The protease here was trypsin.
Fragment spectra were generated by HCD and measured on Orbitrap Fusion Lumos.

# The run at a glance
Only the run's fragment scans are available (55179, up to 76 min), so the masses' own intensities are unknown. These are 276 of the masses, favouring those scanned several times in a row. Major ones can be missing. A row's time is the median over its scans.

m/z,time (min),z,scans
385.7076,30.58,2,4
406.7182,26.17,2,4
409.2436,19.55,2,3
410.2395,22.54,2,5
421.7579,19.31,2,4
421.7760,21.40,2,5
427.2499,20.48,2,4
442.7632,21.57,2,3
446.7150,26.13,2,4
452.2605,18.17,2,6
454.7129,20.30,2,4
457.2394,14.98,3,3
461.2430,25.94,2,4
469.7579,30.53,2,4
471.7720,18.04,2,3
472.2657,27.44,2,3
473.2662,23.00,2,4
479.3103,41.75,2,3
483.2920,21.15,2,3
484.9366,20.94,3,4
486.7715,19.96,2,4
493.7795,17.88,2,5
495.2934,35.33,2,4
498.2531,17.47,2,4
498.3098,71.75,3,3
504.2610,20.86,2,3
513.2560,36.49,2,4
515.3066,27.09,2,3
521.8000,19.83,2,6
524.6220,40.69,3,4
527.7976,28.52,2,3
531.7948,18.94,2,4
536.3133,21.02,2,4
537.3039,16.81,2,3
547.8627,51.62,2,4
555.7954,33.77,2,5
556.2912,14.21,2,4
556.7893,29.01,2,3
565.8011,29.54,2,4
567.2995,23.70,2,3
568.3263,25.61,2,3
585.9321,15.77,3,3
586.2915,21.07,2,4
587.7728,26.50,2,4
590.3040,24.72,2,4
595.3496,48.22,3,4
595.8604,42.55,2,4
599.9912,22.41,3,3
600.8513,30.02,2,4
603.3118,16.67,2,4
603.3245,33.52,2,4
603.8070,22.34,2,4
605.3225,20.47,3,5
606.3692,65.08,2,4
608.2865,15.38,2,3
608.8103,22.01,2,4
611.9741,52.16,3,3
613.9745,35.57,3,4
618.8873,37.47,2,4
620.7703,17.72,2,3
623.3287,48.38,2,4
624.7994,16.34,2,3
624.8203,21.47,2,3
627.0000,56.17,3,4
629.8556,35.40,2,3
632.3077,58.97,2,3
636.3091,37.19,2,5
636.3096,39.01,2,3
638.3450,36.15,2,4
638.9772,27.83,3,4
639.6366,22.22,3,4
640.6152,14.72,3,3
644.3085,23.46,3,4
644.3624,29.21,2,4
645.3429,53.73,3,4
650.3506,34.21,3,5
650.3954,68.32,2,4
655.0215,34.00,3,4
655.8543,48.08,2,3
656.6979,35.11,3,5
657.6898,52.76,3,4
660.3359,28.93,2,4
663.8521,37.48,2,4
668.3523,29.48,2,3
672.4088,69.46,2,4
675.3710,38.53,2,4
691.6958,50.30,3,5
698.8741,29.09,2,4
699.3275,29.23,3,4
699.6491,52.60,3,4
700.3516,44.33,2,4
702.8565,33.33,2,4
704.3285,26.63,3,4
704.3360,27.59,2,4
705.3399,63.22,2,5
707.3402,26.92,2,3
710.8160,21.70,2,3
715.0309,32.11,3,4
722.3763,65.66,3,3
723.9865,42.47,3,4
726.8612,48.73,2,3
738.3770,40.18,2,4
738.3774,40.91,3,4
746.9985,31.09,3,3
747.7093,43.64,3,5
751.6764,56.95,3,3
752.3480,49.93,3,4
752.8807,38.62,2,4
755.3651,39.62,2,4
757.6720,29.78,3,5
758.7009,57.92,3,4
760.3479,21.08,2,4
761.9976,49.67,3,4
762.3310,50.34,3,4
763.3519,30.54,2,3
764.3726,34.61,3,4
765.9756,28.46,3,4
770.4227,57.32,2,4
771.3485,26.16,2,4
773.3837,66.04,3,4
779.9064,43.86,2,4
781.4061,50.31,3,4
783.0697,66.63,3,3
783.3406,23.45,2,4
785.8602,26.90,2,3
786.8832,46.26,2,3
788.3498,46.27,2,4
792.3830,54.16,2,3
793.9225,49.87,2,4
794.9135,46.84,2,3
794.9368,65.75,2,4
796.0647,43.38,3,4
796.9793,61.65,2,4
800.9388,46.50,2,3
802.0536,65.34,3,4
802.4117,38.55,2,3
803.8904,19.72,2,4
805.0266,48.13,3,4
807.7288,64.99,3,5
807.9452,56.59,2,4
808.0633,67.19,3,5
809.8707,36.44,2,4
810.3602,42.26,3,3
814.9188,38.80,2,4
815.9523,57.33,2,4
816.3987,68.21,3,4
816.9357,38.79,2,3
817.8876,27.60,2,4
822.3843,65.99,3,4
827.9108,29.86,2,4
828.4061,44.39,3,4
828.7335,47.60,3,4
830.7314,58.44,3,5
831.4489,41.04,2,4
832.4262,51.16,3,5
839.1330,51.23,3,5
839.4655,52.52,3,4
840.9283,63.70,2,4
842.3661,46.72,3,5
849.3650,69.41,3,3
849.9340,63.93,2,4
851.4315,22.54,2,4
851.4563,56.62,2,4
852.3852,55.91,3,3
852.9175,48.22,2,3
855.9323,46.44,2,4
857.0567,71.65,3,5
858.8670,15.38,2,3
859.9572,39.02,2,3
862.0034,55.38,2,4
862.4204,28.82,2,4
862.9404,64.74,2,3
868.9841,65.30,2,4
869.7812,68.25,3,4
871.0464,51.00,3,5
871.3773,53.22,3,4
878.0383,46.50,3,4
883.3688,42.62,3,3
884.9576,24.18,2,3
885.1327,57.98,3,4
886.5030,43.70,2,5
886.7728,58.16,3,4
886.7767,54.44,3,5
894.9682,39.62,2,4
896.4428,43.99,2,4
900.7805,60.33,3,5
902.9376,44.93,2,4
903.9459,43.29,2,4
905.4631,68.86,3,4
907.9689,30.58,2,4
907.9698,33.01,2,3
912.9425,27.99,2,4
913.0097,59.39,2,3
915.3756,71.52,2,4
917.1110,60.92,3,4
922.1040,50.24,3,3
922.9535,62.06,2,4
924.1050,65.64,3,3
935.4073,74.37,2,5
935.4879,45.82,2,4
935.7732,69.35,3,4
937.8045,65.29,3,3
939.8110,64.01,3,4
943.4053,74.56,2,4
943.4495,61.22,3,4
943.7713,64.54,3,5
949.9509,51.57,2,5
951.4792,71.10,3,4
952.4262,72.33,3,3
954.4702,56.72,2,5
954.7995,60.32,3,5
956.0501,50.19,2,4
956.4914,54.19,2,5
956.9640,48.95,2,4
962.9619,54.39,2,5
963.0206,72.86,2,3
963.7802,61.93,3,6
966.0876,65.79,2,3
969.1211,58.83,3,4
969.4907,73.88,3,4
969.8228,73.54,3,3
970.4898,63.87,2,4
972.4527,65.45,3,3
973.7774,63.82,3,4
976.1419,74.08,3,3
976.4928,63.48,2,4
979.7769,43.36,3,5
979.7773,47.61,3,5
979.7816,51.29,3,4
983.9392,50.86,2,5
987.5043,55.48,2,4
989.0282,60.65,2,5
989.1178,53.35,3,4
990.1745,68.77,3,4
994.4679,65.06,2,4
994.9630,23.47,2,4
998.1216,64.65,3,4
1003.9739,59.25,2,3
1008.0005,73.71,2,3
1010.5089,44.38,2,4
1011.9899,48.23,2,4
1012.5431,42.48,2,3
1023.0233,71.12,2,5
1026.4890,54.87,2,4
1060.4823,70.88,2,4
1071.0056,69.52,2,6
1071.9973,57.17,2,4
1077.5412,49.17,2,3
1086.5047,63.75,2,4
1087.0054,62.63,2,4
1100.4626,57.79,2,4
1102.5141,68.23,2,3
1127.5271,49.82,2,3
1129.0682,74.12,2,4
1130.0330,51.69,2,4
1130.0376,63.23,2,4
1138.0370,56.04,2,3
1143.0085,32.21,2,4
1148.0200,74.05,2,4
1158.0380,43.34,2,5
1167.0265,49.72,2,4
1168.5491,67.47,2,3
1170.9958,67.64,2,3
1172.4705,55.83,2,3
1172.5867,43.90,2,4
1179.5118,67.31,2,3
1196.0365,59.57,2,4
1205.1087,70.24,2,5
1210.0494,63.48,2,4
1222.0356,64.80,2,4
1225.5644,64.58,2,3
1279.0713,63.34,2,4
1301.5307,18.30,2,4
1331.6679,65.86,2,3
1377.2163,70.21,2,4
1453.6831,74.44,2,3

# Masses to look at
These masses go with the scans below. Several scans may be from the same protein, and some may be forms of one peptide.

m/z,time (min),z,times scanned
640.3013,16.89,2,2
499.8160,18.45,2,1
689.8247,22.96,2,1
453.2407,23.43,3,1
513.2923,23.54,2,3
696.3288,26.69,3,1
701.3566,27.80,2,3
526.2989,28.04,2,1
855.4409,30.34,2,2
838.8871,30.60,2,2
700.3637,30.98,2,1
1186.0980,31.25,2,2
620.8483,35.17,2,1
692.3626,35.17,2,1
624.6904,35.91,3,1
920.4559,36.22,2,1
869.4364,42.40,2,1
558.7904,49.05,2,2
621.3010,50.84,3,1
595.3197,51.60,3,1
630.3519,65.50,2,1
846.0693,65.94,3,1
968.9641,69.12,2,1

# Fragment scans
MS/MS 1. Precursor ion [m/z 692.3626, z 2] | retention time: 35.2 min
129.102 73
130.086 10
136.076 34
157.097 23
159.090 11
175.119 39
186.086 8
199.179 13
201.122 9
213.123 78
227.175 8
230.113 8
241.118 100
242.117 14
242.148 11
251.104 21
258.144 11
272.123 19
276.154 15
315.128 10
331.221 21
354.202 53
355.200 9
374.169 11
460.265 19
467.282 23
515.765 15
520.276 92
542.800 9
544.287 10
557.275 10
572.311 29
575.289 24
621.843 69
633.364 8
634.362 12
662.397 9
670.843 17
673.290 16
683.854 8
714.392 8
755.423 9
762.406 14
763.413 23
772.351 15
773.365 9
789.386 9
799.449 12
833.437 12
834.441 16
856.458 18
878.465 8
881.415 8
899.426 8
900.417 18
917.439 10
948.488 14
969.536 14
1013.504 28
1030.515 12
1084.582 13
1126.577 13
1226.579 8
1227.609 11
Candidate peptides:
1. (+26)-DVLLQVDDERR (fairly confident)
Peak labels: 175.12 is y1, 199.18 is internal LL-CO, 213.12 is a2, 227.18 is internal LL, 241.12 is b2, 242.15 is internal LQ, 331.22 is y2, 354.20 is b3, 460.27 is y3, 467.28 is b4, 515.77 is y8++, 557.28 is y4-H2O, 572.31 is y9++, 575.29 is y4, 621.84 is y10++, 673.29 is y5-NH3, 683.85 is precursor-NH3++, 772.35 is y6-NH3, 789.39 is y6, 899.43 is y7-H2O, 900.42 is y7-NH3, 917.44 is y7, 1013.50 is y8-NH3, 1030.52 is y8, 1126.58 is y9-NH3

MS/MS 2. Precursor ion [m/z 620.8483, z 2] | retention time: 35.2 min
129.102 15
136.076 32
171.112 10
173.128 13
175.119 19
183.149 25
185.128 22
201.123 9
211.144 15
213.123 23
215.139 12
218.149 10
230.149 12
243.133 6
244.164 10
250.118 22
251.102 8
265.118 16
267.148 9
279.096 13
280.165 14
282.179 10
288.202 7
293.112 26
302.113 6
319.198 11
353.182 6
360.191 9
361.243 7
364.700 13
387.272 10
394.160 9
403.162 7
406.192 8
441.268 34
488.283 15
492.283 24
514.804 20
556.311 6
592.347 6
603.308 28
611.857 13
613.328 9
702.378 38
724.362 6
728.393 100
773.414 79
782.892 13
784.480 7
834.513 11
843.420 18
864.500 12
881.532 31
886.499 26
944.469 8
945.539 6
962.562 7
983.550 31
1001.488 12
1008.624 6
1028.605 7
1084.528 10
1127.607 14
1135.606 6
Candidate peptides:
1. LGSPLAVDEALR (confident)
Peak labels: 171.11 is b2, 175.12 is y1, 230.15 is a3, 282.18 is internal PLA, 288.20 is y2, 488.28 is y4, 492.28 is y9++, 603.31 is y5, 702.38 is y6, 773.41 is y7, 886.50 is y8, 983.55 is y9, 1127.61 is y11

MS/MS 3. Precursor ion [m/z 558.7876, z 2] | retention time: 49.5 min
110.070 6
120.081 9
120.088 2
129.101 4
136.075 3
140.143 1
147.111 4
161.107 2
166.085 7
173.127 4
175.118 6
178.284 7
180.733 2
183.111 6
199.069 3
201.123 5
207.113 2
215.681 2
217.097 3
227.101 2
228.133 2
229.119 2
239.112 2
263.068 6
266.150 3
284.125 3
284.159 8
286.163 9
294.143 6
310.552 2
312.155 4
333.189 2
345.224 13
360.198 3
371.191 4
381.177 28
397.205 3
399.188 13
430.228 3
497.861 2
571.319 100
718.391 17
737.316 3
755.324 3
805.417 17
Candidate peptides:
1. (pyro)-QSISFPEGLR (confident)
Peak labels: 120.08 is Imm-F, 173.13 is internal SI-CO, 175.12 is y1, 183.11 is internal SI-H2O, 199.07 is b2, 201.12 is internal SI, 227.10 is internal PE, 284.13 is internal PEG, 284.16 is a3, 286.16 is y5++, 294.14 is b3-H2O, 312.16 is b3, 345.22 is y3, 371.19 is a4, 381.18 is b4-H2O, 397.21 is internal PEGL, 399.19 is b4, 571.32 is y5, 718.39 is y6, 755.32 is b7-NH3, 805.42 is y7

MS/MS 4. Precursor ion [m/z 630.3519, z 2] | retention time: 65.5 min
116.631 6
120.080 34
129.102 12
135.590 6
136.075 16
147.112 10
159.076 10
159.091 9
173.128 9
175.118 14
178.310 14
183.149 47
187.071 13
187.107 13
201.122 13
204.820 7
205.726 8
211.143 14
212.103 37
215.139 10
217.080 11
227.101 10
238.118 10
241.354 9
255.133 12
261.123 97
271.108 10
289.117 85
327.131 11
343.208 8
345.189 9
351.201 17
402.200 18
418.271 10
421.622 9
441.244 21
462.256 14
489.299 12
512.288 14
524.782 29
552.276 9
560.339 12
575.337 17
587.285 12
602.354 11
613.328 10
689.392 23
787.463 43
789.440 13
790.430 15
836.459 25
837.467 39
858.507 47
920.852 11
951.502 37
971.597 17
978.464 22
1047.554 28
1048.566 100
Candidate peptides:
1. (+26)-DFLAGGIAAAISK (leaning)
Peak labels: 120.08 is Imm-F, 129.10 is y1-H2O, 147.11 is y1, 261.12 is a2, 271.11 is b2-H2O, 289.12 is b2, 402.20 is b3, 418.27 is y4, 489.30 is y5, 560.34 is y6, 587.29 is b6, 787.46 is y9, 858.51 is y10, 971.60 is y11

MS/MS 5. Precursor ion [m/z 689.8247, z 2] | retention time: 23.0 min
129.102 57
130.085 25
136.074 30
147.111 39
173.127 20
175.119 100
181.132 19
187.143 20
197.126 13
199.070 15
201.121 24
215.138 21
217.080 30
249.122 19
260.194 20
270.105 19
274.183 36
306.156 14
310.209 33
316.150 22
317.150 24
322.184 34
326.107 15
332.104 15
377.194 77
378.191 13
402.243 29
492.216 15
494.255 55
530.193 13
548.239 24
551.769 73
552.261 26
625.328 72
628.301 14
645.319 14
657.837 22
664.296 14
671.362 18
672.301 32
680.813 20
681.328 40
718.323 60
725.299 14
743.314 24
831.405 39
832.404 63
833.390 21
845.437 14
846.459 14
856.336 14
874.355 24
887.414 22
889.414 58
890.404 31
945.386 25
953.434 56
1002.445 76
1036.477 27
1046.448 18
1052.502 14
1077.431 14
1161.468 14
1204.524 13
Candidate peptides:
1. FEDRLPEDMAR (confident)
Peak labels: 175.12 is y1, 249.12 is a2, 377.19 is y3, 492.22 is y4, 494.26 is y8++, 548.24 is b4, 551.77 is y9++, 680.81 is precursor-H2O++, 718.32 is y6, 831.41 is y7, 887.41 is b7, 1002.45 is b8, 1204.52 is b10

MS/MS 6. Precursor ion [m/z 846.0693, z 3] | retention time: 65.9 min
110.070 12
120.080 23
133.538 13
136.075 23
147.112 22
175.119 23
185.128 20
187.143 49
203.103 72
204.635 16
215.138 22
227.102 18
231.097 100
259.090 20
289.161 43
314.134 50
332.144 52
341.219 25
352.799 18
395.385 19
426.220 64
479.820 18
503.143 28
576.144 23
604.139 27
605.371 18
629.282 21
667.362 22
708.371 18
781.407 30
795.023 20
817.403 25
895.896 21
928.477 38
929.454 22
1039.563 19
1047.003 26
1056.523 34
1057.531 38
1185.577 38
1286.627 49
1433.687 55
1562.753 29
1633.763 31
Candidate peptides:
1. TETIEESLAEFTEQFNQLHNR (confident)
Peak labels: 110.07 is Imm-H, 120.08 is Imm-F, 175.12 is y1, 185.13 is internal LA, 187.14 is internal TI-CO, 203.10 is a2, 215.14 is internal TI, 231.10 is b2, 289.16 is y2, 314.13 is b3-H2O, 332.14 is b3, 426.22 is y3, 667.36 is y5, 781.41 is y6, 817.40 is y13++, 928.48 is y7, 1056.52 is y8, 1057.53 is y8 isotope, 1185.58 is y9, 1286.63 is y10, 1433.69 is y11, 1562.75 is y12, 1633.76 is y13

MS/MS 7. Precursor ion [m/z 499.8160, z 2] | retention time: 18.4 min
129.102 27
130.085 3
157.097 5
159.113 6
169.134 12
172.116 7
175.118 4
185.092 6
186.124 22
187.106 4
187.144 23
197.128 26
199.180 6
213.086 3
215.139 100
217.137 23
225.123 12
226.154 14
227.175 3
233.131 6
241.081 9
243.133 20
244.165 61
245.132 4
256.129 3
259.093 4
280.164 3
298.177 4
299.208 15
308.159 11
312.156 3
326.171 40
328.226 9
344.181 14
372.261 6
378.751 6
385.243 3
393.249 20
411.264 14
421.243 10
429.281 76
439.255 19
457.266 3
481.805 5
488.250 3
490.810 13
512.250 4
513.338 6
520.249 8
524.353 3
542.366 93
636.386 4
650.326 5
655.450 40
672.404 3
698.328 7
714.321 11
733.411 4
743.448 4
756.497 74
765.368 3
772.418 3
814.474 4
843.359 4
Candidate peptides:
1. ELTLLGKPK (confident)
Peak labels: 129.10 is y1-H2O, 130.09 is y1-NH3, 186.12 is internal GK, 199.18 is internal LL-CO, 215.14 is a2, 225.12 is b2-H2O, 226.15 is y2-H2O, 227.18 is internal LL, 243.13 is b2, 244.17 is y2, 299.21 is internal LGK, 326.17 is b3-H2O, 328.23 is y6++, 344.18 is b3, 372.26 is y3, 378.75 is y7++, 385.24 is internal TLLG, 429.28 is y4, 439.26 is b4-H2O, 457.27 is b4, 490.81 is precursor-H2O++, 542.37 is y5, 655.45 is y6, 756.50 is y7

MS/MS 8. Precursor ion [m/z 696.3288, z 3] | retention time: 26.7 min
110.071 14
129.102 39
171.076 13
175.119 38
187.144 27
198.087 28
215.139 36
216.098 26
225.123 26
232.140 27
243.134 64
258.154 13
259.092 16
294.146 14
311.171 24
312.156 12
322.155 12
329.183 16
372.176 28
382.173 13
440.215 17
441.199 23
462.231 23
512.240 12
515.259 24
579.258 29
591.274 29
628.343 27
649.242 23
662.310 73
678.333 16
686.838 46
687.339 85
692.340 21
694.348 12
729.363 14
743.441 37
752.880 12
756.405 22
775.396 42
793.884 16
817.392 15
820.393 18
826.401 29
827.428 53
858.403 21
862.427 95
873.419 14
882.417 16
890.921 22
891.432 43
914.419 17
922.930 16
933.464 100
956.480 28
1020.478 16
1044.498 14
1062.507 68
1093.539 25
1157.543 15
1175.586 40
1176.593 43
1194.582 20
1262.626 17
Candidate peptides:
1. (fo)-TLEEEAKTHEAQIQEM(ox)R (leaning)
2. T(fo)LEEEAKTHEAQIQEM(ox)R (doubtful)
These differ only in where the modification sits.
Peak labels (top candidate): 110.07 is Imm-H, 175.12 is y1, 215.14 is a2, 225.12 is b2-H2O, 243.13 is b2, 258.15 is y2-CH4SO, 311.17 is internal EAK-H2O, 322.16 is y2, 329.18 is internal EAK, 372.18 is b3, 515.26 is y4-CH4SO, 579.26 is y4, 628.34 is y5-CH4SO, 692.34 is y5, 729.36 is y12++, 756.41 is y6-CH4SO, 793.88 is y13++, 820.39 is y6, 826.40 is y14-CH4SO++, 858.40 is y14++, 873.42 is y7-H2O, 891.43 is y7, 914.42 is y15-NH3++, 922.93 is y15++, 956.48 is y8-CH4SO, 1020.48 is y8, 1093.54 is y9-CH4SO, 1157.54 is y9, 1194.58 is y10-CH4SO

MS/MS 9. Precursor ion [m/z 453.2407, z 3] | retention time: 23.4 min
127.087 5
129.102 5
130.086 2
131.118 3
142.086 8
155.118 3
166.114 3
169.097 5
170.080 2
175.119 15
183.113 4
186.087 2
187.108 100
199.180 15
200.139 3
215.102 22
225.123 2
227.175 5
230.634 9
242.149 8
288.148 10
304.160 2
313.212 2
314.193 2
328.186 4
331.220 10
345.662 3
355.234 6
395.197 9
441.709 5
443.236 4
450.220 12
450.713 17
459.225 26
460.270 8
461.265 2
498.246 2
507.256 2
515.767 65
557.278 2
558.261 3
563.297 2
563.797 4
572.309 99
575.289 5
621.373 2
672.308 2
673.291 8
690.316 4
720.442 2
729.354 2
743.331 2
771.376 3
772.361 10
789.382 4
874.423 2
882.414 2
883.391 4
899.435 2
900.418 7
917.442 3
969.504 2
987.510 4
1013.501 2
Compared with scan 1, this peptide measures about 26.01 Da lighter. The peaks in common include scan 1's y1, y2, y4, y6, y7, y8++ and y9++. Moved by the same mass: that scan's b2 to 215.10, b3 to 328.19.
Candidate peptides:
1. DVLLQVDDERR (confident)
Peak labels: 166.11 is y2++, 175.12 is y1, 187.11 is a2, 199.18 is internal LL-CO, 215.10 is b2, 227.18 is internal LL, 230.63 is y3++, 242.15 is internal LQ, 288.15 is y4++, 313.21 is y2-H2O, 314.19 is y2-NH3, 328.19 is b3, 331.22 is y2, 345.66 is y5++, 355.23 is internal LLQ, 395.20 is y6++, 443.24 is y3-NH3, 450.22 is y7-H2O++, 450.71 is y7-NH3++, 459.23 is y7++, 507.26 is y8-NH3++, 515.77 is y8++, 557.28 is y4-H2O, 558.26 is y4-NH3, 563.80 is y9-NH3++, 572.31 is y9++, 575.29 is y4, 672.31 is y5-H2O, 673.29 is y5-NH3, 690.32 is y5, 771.38 is y6-H2O, 772.36 is y6-NH3, 789.38 is y6, 899.44 is y7-H2O, 900.42 is y7-NH3, 917.44 is y7, 1013.50 is y8-NH3

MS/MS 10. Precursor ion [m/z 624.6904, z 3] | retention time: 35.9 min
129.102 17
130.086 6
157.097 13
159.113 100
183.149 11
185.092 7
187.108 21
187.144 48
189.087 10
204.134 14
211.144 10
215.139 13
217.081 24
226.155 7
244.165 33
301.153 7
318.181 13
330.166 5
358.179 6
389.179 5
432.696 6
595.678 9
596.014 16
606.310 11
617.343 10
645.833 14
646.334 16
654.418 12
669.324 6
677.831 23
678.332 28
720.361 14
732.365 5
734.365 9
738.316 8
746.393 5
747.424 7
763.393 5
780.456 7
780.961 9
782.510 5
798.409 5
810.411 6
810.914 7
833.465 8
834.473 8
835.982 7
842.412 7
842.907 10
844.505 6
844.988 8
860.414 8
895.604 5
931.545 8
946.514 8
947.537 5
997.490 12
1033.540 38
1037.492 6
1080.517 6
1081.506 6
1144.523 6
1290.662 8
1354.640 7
Candidate peptides:
1. SPQDEGLHLLKPLSIPK (fairly confident)
Peak labels: 129.10 is y1-H2O, 130.09 is y1-NH3, 157.10 is a2, 185.09 is b2, 226.16 is y2-H2O, 244.17 is y2, 432.70 is b8++, 595.68 is y16+++, 596.01 is y16+++ isotope, 654.42 is y6, 780.46 is y14++, 780.96 is y14++ isotope, 782.51 is y7, 835.98 is y15-NH3++, 844.51 is y15++, 895.60 is y8
Further peaks fit a co-eluting peptide: SVSELPIM(ox)HQDWLNGK/3 at m/z 623.98, with 187.11 is b2, 204.13 is y2, 617.34 is y5, 732.37 is y6, 997.49 is y8, 1144.52 is y9

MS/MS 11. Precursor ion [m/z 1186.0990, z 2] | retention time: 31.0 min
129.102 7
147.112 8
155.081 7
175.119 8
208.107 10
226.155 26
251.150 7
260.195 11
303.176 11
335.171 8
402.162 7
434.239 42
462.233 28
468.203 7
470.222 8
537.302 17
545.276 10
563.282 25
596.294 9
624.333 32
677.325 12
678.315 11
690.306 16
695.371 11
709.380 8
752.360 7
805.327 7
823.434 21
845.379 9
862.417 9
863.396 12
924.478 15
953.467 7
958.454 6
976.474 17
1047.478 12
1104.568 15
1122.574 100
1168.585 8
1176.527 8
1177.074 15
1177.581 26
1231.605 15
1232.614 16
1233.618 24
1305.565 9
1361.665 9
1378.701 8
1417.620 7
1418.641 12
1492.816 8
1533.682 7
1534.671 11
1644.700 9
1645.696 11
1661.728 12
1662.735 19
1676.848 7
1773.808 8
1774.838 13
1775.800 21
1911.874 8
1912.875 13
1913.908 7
Candidate peptides:
1. QPGPVTN(deam)GQLQQPTTGAASGGYIK (fairly confident)
Peak labels: 129.10 is y1-H2O, 147.11 is y1, 155.08 is internal PG, 208.11 is b2-H2O, 260.20 is y2, 402.16 is internal TN(deam)GQ, 462.23 is b5-NH3, 470.22 is internal PVTN(deam)G, 537.30 is y5, 563.28 is b6-NH3, 624.33 is y6, 677.33 is b7-H2O, 678.32 is b7-NH3, 695.37 is y7, 752.36 is b8, 823.43 is y9, 862.42 is b9-H2O, 863.40 is b9-NH3, 924.48 is y10, 976.47 is b10-NH3, 1104.57 is y12-H2O, 1122.57 is y12, 1177.07 is precursor-H2O++, 1177.58 is precursor-NH3++, 1231.61 is b12-H2O, 1232.61 is b12-NH3, 1233.62 is y13-NH3, 1361.67 is y14-NH3, 1378.70 is y14, 1676.85 is b17, 1774.84 is y18-NH3

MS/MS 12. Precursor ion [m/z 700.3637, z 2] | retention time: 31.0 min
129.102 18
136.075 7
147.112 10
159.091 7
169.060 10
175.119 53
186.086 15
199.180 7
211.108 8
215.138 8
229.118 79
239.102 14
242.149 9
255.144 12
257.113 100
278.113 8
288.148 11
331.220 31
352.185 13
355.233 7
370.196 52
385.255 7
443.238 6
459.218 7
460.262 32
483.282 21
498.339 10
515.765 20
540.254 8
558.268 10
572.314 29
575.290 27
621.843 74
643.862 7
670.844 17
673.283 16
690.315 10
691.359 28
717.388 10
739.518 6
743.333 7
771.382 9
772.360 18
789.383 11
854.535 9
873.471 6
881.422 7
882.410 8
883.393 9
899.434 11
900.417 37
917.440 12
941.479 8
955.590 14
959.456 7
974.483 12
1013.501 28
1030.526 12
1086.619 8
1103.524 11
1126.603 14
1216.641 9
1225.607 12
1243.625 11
Compared with scan 9, this peptide measures about 42.01 Da heavier. Shared peaks include that scan's y1, y2, y4, y5, y6, y7, y8++ and y9++. Shifted by that mass: scan 9's b2 to 257.11, b3 to 370.20.
Candidate peptides:
1. (ac)-DVLLQVDDERR (fairly confident)
Peak labels: 175.12 is y1, 229.12 is a2, 239.10 is b2-H2O, 242.15 is internal LQ, 257.11 is b2, 331.22 is y2, 352.19 is b3-H2O, 355.23 is internal LLQ, 370.20 is b3, 443.24 is y3-NH3, 460.26 is y3, 483.28 is b4, 515.77 is y8++, 558.27 is y4-NH3, 572.31 is y9++, 575.29 is y4, 621.84 is y10++, 673.28 is y5-NH3, 690.32 is y5, 691.36 is precursor-H2O++, 771.38 is y6-H2O, 772.36 is y6-NH3, 789.38 is y6, 899.43 is y7-H2O, 900.42 is y7-NH3, 917.44 is y7, 1013.50 is y8-NH3, 1030.53 is y8, 1225.61 is b10

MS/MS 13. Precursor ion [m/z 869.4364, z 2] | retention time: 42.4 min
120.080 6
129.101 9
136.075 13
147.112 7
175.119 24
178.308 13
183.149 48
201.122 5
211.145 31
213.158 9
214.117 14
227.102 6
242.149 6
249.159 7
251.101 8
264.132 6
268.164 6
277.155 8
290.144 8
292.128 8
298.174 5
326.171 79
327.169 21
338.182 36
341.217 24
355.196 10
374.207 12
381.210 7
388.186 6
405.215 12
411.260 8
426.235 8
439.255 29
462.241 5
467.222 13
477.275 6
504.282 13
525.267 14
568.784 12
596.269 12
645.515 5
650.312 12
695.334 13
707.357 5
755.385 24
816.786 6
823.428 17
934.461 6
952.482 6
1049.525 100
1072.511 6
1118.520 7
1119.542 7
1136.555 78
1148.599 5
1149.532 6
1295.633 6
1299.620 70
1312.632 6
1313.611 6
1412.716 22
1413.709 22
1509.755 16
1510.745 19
Candidate peptides:
1. (fo)-SLPIYSPEKVEEYR (fairly confident)
Peak labels: 136.08 is Imm-Y, 175.12 is y1, 183.15 is internal LP-CO, 201.12 is a2, 211.15 is internal LP, 227.10 is internal PE, 249.16 is internal IY-CO, 251.10 is internal YS, 277.16 is internal IY, 298.17 is a3, 326.17 is b3, 338.18 is y2, 355.20 is internal PEK, 374.21 is internal PIY, 411.26 is a4, 439.26 is b4, 467.22 is y3, 525.27 is y8++, 568.78 is y9++, 596.27 is y4, 650.31 is y10++, 695.33 is y5, 755.39 is y12++, 823.43 is y6, 934.46 is y7-H2O, 952.48 is y7, 1049.53 is y8, 1119.54 is y9-NH3, 1136.56 is y9, 1299.62 is y10, 1412.72 is y11, 1413.71 is y11 isotope, 1509.76 is y12

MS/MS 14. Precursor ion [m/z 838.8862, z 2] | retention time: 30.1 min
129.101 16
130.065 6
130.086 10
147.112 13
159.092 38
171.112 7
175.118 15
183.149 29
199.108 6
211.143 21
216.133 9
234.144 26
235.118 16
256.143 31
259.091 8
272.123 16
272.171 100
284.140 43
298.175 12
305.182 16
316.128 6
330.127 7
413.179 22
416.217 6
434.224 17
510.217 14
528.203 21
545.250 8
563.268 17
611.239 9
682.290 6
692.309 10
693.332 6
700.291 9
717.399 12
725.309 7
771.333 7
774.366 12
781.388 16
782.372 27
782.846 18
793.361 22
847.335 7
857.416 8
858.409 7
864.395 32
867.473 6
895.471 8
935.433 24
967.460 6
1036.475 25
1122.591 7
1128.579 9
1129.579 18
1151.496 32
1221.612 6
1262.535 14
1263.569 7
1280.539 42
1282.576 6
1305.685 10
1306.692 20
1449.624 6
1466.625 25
Candidate peptides:
1. LPWEDTAATEEEASK (confident)
Peak labels: 129.10 is y1-H2O, 130.09 is y1-NH3, 147.11 is y1, 159.09 is Imm-W, 183.15 is a2, 211.14 is b2, 216.13 is y2-H2O, 234.14 is y2, 256.14 is internal PW-CO, 259.09 is internal EE, 284.14 is internal PW, 305.18 is y3, 316.13 is internal WE, 330.13 is internal EEA, 413.18 is internal PWE, 416.22 is y4-H2O, 434.22 is y4, 545.25 is y5-H2O, 563.27 is y5, 692.31 is y6, 700.29 is internal PWEDTA, 725.31 is y13-NH3++, 793.36 is y7, 864.40 is y8, 935.43 is y9, 967.46 is b9-H2O, 1036.48 is y10, 1151.50 is y11, 1262.54 is y12-H2O, 1280.54 is y12, 1466.63 is y13

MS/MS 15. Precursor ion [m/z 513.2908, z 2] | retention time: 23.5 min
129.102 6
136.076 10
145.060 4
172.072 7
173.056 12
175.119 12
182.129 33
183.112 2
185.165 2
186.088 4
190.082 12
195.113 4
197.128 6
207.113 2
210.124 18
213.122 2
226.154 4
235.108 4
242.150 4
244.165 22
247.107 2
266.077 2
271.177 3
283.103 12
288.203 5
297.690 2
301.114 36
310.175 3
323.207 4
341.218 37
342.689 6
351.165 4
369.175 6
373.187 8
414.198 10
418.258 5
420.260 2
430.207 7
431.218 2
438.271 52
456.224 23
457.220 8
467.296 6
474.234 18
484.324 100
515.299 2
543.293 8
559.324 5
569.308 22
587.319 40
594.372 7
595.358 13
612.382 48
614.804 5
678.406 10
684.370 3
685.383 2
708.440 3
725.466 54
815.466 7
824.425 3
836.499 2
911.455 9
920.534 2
Candidate peptides:
1. DGQLQPVLR (confident)
Peak labels: 145.06 is a2, 173.06 is b2, 175.12 is y1, 186.09 is internal GQ, 197.13 is internal PV, 242.15 is internal QL, 271.18 is y2-NH3, 283.10 is b3-H2O, 288.20 is y2, 301.11 is b3, 414.20 is b4, 438.27 is internal LQPV, 467.30 is y4-NH3, 484.32 is y4, 595.36 is y5-NH3, 612.38 is y5, 708.44 is y6-NH3, 725.47 is y6, 836.50 is y7-NH3

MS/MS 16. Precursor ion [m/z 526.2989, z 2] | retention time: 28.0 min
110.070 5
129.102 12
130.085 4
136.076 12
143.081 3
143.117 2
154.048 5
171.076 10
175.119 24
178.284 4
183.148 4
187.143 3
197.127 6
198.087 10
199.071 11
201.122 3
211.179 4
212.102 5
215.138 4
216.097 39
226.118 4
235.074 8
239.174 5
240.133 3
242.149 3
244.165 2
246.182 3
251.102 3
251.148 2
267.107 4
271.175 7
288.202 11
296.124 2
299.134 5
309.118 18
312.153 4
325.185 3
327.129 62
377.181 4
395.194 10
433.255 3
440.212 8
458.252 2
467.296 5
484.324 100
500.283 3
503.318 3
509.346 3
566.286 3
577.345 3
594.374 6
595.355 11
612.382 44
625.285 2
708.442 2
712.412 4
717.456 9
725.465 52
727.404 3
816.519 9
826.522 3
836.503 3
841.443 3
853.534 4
Against scan 15, this peptide measures about 26.02 Da heavier. Shared peaks include that scan's y1, y2, y4, y5 and y6. Shifted by that mass: scan 15's b2 to 199.07, b3 to 327.13, b4 to 440.21.
Candidate peptides:
1. (+26)-DGQLQPVLR (fairly confident)
Peak labels: 171.08 is a2, 175.12 is y1, 197.13 is internal PV, 199.07 is b2, 226.12 is internal QP, 242.15 is internal QL, 271.18 is y2-NH3, 288.20 is y2, 299.13 is a3, 309.12 is b3-H2O, 325.19 is internal QPV, 327.13 is b3, 440.21 is b4, 467.30 is y4-NH3, 484.32 is y4, 595.36 is y5-NH3, 612.38 is y5, 708.44 is y6-NH3, 725.47 is y6, 836.50 is y7-NH3

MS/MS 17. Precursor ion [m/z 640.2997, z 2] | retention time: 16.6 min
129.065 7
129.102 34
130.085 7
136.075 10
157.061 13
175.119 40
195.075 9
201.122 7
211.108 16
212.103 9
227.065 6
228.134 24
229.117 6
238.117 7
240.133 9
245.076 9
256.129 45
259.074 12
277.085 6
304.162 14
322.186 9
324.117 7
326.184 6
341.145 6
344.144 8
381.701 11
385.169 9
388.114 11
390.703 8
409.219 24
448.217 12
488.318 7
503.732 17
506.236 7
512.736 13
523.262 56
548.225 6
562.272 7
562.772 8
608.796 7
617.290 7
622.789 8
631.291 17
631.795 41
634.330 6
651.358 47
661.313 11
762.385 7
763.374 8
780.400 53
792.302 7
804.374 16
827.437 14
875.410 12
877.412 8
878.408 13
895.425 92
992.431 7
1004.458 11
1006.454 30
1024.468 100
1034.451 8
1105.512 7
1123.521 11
Candidate peptides:
1. (fo)-QVEDEKNSFR (fairly confident)
Peak labels: 129.07 is a1, 157.06 is b1, 175.12 is y1, 201.12 is internal VE-CO, 211.11 is internal VE-H2O, 227.07 is internal ED-H2O, 228.13 is a2, 229.12 is internal VE, 238.12 is b2-H2O, 245.08 is internal ED, 256.13 is b2, 322.19 is y2, 326.18 is y5++, 344.14 is internal VED, 381.70 is y6-H2O++, 385.17 is b3, 390.70 is y6++, 409.22 is y3, 448.22 is y7++, 503.73 is y8-H2O++, 506.24 is y4-NH3, 512.74 is y8++, 523.26 is y4, 562.27 is y9++, 562.77 is y9++ isotope, 631.29 is precursor-H2O++, 634.33 is y5-NH3, 651.36 is y5, 762.39 is y6-H2O, 763.37 is y6-NH3, 780.40 is y6, 877.41 is y7-H2O, 878.41 is y7-NH3, 895.43 is y7, 1006.45 is y8-H2O, 1024.47 is y8

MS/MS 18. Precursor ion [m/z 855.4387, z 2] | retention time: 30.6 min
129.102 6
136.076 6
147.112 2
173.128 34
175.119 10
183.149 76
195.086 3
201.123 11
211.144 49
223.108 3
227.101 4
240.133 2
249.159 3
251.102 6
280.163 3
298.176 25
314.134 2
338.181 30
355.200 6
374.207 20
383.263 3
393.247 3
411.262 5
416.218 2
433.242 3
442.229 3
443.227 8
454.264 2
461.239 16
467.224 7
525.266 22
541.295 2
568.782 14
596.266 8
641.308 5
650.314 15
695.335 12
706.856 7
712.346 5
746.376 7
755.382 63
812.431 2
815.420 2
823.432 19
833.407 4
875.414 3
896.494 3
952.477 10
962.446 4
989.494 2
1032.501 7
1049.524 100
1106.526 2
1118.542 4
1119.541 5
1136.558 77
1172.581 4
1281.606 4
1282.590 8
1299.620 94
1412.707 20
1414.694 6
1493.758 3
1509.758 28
Compared with scan 13, this peptide measures about 28.00 Da lighter. The peaks in common include that scan's y8++, y9, y9++, y10, y10++, y11, y12 and y12++. Moved by the same mass: that scan's b3 to 298.18, b4 to 411.26.
Candidate peptides:
1. SLPIYSPEKVEEYR (confident)
Peak labels: 136.08 is Imm-Y, 173.13 is a2, 175.12 is y1, 183.15 is internal LP-CO, 201.12 is b2, 211.14 is internal LP, 223.11 is internal YS-CO, 227.10 is internal PE, 251.10 is internal YS, 280.16 is b3-H2O, 298.18 is b3, 314.13 is internal SPE, 338.18 is y2, 355.20 is internal PEK, 374.21 is internal PIY, 383.26 is a4, 393.25 is b4-H2O, 411.26 is b4, 442.23 is internal SPEK, 454.26 is internal PEKV, 461.24 is internal PIYS, 467.22 is y3, 525.27 is y8++, 568.78 is y9++, 596.27 is y4, 641.31 is y10-H2O++, 650.31 is y10++, 695.34 is y5, 706.86 is y11++, 712.35 is internal PEKVEE, 746.38 is y12-H2O++, 755.38 is y12++, 823.43 is y6, 952.48 is y7, 1032.50 is y8-NH3, 1049.52 is y8, 1118.54 is y9-H2O, 1119.54 is y9-H2O isotope, 1136.56 is y9, 1281.61 is y10-H2O, 1282.59 is y10-NH3, 1299.62 is y10, 1412.71 is y11, 1509.76 is y12

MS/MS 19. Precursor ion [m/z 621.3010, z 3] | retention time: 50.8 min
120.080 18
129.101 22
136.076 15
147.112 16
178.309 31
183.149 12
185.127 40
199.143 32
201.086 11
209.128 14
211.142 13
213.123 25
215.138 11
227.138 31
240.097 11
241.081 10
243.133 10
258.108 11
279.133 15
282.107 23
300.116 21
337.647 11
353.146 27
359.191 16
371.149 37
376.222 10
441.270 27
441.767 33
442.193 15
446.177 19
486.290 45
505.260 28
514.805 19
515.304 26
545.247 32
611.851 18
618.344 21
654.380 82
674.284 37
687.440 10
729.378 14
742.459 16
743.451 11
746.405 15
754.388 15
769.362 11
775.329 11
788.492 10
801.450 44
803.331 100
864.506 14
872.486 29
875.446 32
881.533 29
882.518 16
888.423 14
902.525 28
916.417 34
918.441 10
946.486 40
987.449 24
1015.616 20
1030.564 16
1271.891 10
Candidate peptides: no reliable match

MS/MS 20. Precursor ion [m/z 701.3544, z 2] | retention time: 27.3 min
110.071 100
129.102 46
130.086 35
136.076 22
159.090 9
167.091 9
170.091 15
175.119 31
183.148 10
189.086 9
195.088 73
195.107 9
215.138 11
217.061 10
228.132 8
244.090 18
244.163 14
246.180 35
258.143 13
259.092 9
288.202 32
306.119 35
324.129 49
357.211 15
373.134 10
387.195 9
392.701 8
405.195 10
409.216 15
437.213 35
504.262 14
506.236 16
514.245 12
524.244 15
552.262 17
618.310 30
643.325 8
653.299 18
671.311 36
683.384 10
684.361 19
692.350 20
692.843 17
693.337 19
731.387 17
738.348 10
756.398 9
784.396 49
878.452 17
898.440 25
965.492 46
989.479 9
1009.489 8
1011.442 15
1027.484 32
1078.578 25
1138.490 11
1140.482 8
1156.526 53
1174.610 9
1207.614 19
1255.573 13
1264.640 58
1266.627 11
Candidate peptides:
1. HGEISFLNEEVK (confident)
Peak labels: 110.07 is Imm-H, 129.10 is y1-H2O, 130.09 is y1-NH3, 167.09 is a2, 195.09 is b2, 228.13 is internal LN, 244.09 is internal NE, 246.18 is y2, 259.09 is internal EE, 306.12 is b3-H2O, 324.13 is b3, 357.21 is y3-H2O, 373.13 is internal NEE, 392.70 is b7++, 409.22 is a4, 437.21 is b4, 504.26 is y4, 506.24 is b5-H2O, 514.25 is b9++, 524.24 is b5, 618.31 is y5, 653.30 is b6-H2O, 671.31 is b6, 692.35 is precursor-H2O++, 692.84 is precursor-NH3++, 731.39 is y6, 756.40 is a7, 784.40 is b7, 878.45 is y7, 898.44 is b8, 965.49 is y8, 1027.48 is b9, 1078.58 is y9, 1156.53 is b10, 1207.61 is y10, 1264.64 is y11
Further peaks fit a co-eluting peptide: M(ox)NESDAWFEEK/2 at m/z 701.28, with 405.20 is y3, 552.26 is y4, 738.35 is y5, 1011.44 is y8, 1140.48 is y9

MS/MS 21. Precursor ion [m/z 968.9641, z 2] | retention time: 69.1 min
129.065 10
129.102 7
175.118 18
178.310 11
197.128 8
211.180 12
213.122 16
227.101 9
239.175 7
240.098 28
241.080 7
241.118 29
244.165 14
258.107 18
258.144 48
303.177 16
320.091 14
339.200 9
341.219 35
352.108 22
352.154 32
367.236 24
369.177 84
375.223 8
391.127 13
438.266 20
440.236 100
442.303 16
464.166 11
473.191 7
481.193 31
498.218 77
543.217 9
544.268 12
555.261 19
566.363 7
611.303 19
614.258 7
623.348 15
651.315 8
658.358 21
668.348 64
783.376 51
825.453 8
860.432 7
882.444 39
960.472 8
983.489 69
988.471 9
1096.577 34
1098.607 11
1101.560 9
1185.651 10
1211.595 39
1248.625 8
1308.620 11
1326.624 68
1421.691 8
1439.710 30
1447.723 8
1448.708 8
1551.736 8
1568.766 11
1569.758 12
Candidate peptides:
1. N(deam)GM(ox)AVAQFLESNPWVEK (fairly confident)
Peak labels: 129.10 is y1-H2O, 258.14 is y2-H2O, 320.09 is b3, 375.22 is y3, 391.13 is b4, 543.22 is b6-H2O, 544.27 is y4-NH3, 658.36 is y5, 988.47 is y8, 1101.56 is y9, 1248.63 is y10, 1447.72 is y12

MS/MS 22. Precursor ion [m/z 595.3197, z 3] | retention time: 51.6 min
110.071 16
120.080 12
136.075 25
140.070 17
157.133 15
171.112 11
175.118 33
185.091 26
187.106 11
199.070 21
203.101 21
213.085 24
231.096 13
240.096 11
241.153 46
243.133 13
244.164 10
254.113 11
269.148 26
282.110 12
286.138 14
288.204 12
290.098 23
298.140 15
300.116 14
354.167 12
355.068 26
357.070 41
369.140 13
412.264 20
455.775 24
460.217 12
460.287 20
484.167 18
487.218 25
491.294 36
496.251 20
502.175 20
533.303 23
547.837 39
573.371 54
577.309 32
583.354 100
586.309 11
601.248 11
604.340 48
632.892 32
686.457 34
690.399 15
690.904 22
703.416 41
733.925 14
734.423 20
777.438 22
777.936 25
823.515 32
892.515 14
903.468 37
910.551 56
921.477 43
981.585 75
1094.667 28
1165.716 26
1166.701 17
Candidate peptides:
1. ETSSDVALASHILTALR (fairly confident)
Peak labels: 110.07 is Imm-H, 171.11 is internal VA, 175.12 is y1, 203.10 is a2, 213.09 is b2-H2O, 231.10 is b2, 286.14 is internal DVA, 288.20 is y2, 290.10 is internal SSD, 300.12 is b3-H2O, 412.26 is y7++, 455.78 is y8++, 460.29 is y4, 491.29 is y9++, 502.18 is b5-H2O, 547.84 is y10++, 573.37 is y5, 583.35 is y11++, 601.25 is b6-H2O, 632.89 is y12++, 686.46 is y6, 690.40 is y13++, 690.90 is y13++ isotope, 733.93 is y14++, 734.42 is y14++ isotope, 777.44 is y15++, 777.94 is y15++ isotope, 823.52 is y7, 910.55 is y8, 981.59 is y9, 1094.67 is y10, 1165.72 is y11

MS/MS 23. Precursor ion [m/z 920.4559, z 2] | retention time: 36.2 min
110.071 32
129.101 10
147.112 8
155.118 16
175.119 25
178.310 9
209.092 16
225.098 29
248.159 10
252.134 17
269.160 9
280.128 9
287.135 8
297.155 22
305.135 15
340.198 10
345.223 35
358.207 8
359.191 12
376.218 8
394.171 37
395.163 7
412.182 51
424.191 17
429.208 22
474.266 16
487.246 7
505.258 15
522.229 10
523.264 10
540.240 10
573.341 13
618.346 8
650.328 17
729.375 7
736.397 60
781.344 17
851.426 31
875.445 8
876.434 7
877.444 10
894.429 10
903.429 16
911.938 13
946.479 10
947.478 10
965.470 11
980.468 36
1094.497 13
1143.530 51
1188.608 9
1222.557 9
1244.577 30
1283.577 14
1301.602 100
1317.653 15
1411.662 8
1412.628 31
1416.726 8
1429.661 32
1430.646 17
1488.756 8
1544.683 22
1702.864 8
Candidate peptides:
1. HSQAVEELAEQLEQTK (confident)
Peak labels: 110.07 is Imm-H, 129.10 is y1-H2O, 147.11 is y1, 225.10 is b2, 248.16 is y2, 287.14 is internal SQA, 358.21 is y3-H2O, 359.19 is y3-NH3, 376.22 is y3, 424.19 is b4, 487.25 is y4-H2O, 505.26 is y4, 523.26 is b5, 618.35 is y5, 650.33 is y11-H2O++, 729.38 is y6-NH3, 781.34 is b7, 875.45 is y7, 876.43 is b8-H2O, 894.43 is b8, 911.94 is precursor-NH3++, 946.48 is y8, 947.48 is y8 isotope, 965.47 is b9, 1094.50 is b10, 1188.61 is y10, 1222.56 is b11, 1317.65 is y11, 1416.73 is y12, 1702.86 is y15

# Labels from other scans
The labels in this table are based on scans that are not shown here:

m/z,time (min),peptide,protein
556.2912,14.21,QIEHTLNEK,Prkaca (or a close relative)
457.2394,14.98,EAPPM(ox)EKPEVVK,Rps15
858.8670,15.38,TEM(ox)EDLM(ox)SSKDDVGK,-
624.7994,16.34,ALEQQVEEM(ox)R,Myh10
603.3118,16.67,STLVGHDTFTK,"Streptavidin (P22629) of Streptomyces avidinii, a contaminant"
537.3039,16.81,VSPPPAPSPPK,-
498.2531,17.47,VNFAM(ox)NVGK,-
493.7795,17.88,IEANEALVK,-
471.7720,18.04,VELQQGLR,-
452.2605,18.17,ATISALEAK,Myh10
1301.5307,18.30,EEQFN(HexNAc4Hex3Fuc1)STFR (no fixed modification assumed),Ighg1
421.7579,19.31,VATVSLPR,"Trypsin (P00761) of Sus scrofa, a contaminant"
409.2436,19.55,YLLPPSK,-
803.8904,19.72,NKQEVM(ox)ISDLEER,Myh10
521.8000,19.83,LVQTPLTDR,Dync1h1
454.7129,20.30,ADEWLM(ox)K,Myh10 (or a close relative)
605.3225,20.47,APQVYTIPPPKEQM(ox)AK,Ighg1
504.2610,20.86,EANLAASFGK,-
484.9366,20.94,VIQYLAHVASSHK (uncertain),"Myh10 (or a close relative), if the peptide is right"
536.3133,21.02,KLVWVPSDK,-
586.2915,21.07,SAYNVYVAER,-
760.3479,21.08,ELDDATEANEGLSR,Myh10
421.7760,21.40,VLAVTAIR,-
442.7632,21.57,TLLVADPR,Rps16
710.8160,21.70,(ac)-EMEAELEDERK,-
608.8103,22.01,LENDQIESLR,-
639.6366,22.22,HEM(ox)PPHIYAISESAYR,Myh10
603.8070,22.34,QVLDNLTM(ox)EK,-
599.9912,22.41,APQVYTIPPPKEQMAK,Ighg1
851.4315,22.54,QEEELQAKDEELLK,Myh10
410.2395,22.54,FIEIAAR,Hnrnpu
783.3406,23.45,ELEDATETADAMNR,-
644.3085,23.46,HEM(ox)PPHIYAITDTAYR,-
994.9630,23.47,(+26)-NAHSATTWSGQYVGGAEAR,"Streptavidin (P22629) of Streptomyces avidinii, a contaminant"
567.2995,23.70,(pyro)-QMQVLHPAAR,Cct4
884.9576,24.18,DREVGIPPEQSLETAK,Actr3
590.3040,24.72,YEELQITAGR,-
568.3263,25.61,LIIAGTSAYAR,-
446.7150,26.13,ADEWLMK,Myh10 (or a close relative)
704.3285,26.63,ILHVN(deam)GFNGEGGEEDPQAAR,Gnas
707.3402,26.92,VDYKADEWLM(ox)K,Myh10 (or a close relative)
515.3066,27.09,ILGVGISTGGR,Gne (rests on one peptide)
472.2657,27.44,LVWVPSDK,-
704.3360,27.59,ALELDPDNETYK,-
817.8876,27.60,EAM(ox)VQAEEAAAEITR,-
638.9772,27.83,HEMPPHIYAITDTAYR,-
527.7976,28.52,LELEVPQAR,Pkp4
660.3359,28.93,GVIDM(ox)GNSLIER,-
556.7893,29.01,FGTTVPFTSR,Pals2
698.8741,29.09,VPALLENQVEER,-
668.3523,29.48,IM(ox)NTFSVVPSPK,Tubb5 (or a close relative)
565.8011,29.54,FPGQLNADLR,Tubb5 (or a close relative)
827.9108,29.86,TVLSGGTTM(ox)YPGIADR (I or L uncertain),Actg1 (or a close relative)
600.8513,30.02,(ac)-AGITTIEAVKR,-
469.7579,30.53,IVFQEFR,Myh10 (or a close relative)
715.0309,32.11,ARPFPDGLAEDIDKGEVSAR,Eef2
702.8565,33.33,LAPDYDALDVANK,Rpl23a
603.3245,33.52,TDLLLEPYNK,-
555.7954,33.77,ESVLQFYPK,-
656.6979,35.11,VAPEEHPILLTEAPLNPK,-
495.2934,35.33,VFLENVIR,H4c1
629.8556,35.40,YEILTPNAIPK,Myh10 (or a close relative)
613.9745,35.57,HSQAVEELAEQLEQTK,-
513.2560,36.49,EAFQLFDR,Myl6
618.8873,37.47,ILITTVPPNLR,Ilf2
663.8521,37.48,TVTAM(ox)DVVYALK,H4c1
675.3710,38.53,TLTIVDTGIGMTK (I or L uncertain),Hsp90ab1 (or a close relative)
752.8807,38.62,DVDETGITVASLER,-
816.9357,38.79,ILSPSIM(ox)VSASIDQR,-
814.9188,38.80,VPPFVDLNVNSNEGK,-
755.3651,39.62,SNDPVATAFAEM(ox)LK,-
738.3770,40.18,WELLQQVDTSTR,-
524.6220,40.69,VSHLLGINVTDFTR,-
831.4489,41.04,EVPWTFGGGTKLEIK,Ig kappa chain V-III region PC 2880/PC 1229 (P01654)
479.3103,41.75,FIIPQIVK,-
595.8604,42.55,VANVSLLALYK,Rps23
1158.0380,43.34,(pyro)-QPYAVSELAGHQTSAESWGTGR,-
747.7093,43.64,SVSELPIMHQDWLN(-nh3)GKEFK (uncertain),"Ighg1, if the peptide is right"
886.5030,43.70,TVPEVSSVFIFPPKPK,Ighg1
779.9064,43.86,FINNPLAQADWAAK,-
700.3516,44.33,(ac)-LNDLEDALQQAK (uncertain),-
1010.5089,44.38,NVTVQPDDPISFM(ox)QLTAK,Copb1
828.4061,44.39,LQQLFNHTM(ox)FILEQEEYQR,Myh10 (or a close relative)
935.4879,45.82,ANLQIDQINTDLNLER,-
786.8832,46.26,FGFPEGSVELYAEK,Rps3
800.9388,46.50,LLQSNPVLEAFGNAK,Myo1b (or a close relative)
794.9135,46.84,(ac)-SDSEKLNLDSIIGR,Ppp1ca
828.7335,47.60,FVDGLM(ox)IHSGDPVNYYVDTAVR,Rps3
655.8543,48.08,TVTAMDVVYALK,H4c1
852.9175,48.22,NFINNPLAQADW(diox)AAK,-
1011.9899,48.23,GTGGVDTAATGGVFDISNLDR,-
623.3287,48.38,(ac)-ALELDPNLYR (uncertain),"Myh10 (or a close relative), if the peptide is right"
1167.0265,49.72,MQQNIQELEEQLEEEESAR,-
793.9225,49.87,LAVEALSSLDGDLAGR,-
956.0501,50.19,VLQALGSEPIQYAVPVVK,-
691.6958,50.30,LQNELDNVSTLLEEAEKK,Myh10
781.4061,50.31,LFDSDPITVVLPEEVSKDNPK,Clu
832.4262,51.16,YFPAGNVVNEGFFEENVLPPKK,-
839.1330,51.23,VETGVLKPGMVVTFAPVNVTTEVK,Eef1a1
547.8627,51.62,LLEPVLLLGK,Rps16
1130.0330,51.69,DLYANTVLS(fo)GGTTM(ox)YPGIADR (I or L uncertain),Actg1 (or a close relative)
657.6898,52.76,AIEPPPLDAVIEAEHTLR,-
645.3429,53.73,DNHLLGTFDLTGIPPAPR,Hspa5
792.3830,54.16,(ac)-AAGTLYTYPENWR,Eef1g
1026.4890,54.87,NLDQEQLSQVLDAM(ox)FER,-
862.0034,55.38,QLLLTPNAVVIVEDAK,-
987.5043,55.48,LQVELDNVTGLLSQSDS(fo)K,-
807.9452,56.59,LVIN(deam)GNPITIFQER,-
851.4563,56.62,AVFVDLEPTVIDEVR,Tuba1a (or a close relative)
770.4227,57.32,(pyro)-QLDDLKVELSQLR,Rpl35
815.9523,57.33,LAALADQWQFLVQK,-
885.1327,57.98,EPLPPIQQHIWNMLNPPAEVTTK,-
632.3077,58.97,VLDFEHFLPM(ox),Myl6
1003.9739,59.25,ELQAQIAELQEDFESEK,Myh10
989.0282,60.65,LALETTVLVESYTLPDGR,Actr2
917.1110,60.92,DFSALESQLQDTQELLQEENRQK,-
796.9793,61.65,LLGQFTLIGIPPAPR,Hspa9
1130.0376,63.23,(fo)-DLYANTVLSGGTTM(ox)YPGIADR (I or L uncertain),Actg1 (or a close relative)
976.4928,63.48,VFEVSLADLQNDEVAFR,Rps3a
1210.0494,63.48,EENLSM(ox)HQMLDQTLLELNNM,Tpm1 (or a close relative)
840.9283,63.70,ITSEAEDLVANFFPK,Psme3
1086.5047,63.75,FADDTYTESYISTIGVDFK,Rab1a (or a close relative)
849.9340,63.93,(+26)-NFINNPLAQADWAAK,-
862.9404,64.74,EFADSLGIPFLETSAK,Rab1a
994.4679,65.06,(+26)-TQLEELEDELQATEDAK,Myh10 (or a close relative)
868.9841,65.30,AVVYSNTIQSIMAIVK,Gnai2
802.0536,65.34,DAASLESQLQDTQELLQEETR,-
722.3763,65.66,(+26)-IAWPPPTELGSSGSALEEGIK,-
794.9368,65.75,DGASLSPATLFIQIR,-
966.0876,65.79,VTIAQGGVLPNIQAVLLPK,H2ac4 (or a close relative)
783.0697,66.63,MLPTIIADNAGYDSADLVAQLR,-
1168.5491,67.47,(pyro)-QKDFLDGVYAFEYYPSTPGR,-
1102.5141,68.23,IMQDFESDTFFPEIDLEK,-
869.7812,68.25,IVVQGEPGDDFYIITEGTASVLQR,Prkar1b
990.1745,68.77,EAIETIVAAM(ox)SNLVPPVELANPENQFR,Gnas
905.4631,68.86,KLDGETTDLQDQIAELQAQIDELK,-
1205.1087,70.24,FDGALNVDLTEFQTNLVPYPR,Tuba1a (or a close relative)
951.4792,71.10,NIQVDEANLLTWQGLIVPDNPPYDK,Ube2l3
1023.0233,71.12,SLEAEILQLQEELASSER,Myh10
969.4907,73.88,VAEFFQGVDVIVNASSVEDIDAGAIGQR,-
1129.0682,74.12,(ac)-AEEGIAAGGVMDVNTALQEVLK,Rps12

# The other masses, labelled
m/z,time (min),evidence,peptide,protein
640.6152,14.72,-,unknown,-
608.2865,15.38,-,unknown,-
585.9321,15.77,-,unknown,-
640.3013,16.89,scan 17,(fo)-QVEDEKNSFR,-
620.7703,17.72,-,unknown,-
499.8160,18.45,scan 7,ELTLLGKPK,-
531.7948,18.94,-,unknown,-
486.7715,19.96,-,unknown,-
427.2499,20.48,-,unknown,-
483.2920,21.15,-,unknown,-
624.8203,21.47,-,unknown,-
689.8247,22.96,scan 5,FEDRLPEDMAR,-
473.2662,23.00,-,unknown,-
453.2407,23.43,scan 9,DVLLQVDDERR,-
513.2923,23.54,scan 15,DGQLQPVLR,-
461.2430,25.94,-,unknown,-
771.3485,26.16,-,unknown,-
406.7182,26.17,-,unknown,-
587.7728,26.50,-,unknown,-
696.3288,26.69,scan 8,(fo)-TLEEEAKTHEAQIQEM(ox)R (site uncertain),-
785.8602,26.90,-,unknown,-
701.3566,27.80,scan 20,HGEISFLNEEVK,-
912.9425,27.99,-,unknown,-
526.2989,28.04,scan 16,(+26)-DGQLQPVLR,-
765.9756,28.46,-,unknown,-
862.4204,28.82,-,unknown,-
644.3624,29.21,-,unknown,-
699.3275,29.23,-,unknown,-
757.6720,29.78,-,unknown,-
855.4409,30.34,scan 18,SLPIYSPEKVEEYR,-
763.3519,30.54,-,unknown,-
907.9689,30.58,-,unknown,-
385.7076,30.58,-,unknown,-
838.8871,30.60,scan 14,LPWEDTAATEEEASK,-
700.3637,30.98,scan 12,(ac)-DVLLQVDDERR,-
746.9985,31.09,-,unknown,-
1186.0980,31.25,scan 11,QPGPVTN(deam)GQLQQPTTGAASGGYIK,-
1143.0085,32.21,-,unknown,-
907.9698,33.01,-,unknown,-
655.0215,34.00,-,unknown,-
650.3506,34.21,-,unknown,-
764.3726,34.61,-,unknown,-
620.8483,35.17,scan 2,LGSPLAVDEALR,-
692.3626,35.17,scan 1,(+26)-DVLLQVDDERR,-
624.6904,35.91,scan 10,SPQDEGLHLLKPLSIPK,-
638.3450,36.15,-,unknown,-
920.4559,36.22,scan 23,HSQAVEELAEQLEQTK,-
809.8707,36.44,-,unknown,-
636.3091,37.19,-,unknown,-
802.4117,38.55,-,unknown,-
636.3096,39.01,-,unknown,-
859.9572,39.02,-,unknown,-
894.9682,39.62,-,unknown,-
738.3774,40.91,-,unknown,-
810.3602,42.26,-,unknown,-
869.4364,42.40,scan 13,(fo)-SLPIYSPEKVEEYR,-
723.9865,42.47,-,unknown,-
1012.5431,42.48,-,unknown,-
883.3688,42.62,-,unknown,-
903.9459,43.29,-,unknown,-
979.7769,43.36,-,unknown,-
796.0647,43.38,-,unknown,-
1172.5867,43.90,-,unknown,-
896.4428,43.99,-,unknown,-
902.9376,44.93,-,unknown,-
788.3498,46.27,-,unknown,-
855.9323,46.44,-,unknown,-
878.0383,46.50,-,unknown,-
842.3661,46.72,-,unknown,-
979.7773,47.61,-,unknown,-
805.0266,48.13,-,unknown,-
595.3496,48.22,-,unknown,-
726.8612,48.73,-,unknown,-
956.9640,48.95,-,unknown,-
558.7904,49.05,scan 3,(pyro)-QSISFPEGLR,-
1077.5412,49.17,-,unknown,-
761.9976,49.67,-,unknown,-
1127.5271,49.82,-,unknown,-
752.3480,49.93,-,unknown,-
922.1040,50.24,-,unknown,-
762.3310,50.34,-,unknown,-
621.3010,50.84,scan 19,unknown,-
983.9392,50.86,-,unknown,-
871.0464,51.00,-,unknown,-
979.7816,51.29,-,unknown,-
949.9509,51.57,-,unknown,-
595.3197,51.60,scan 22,ETSSDVALASHILTALR,-
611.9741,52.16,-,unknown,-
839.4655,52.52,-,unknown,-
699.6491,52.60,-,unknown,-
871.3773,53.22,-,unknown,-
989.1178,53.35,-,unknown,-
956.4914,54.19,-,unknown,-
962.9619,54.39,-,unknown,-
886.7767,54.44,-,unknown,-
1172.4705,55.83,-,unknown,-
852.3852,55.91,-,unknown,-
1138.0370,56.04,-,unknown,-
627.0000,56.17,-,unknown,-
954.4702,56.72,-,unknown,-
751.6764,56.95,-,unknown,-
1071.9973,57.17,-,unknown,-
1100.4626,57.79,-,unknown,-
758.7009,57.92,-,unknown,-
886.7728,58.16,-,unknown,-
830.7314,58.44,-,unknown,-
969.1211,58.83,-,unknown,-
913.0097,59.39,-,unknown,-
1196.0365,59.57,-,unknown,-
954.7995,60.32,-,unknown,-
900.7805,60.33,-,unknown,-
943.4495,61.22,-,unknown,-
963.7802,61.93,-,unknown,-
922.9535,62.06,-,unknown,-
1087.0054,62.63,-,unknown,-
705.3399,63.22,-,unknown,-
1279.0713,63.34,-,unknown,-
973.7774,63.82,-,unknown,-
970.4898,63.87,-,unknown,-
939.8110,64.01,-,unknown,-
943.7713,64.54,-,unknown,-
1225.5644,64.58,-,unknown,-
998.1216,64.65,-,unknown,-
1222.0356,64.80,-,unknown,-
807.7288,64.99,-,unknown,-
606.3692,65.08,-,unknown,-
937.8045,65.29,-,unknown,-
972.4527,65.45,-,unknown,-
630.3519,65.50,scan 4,(+26)-DFLAGGIAAAISK (uncertain),-
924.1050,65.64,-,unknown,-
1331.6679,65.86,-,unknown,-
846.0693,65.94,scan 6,TETIEESLAEFTEQFNQLHNR,-
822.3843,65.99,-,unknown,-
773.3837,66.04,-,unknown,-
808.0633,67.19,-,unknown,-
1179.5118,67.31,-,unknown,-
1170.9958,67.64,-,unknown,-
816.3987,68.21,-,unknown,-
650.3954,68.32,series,"likely a PEG-type polymer or detergent, in a series with steps of C2H4O",-
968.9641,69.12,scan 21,N(deam)GM(ox)AVAQFLESNPWVEK,-
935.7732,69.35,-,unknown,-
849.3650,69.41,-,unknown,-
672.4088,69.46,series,"likely a PEG-type polymer or detergent, in a series with steps of C2H4O",-
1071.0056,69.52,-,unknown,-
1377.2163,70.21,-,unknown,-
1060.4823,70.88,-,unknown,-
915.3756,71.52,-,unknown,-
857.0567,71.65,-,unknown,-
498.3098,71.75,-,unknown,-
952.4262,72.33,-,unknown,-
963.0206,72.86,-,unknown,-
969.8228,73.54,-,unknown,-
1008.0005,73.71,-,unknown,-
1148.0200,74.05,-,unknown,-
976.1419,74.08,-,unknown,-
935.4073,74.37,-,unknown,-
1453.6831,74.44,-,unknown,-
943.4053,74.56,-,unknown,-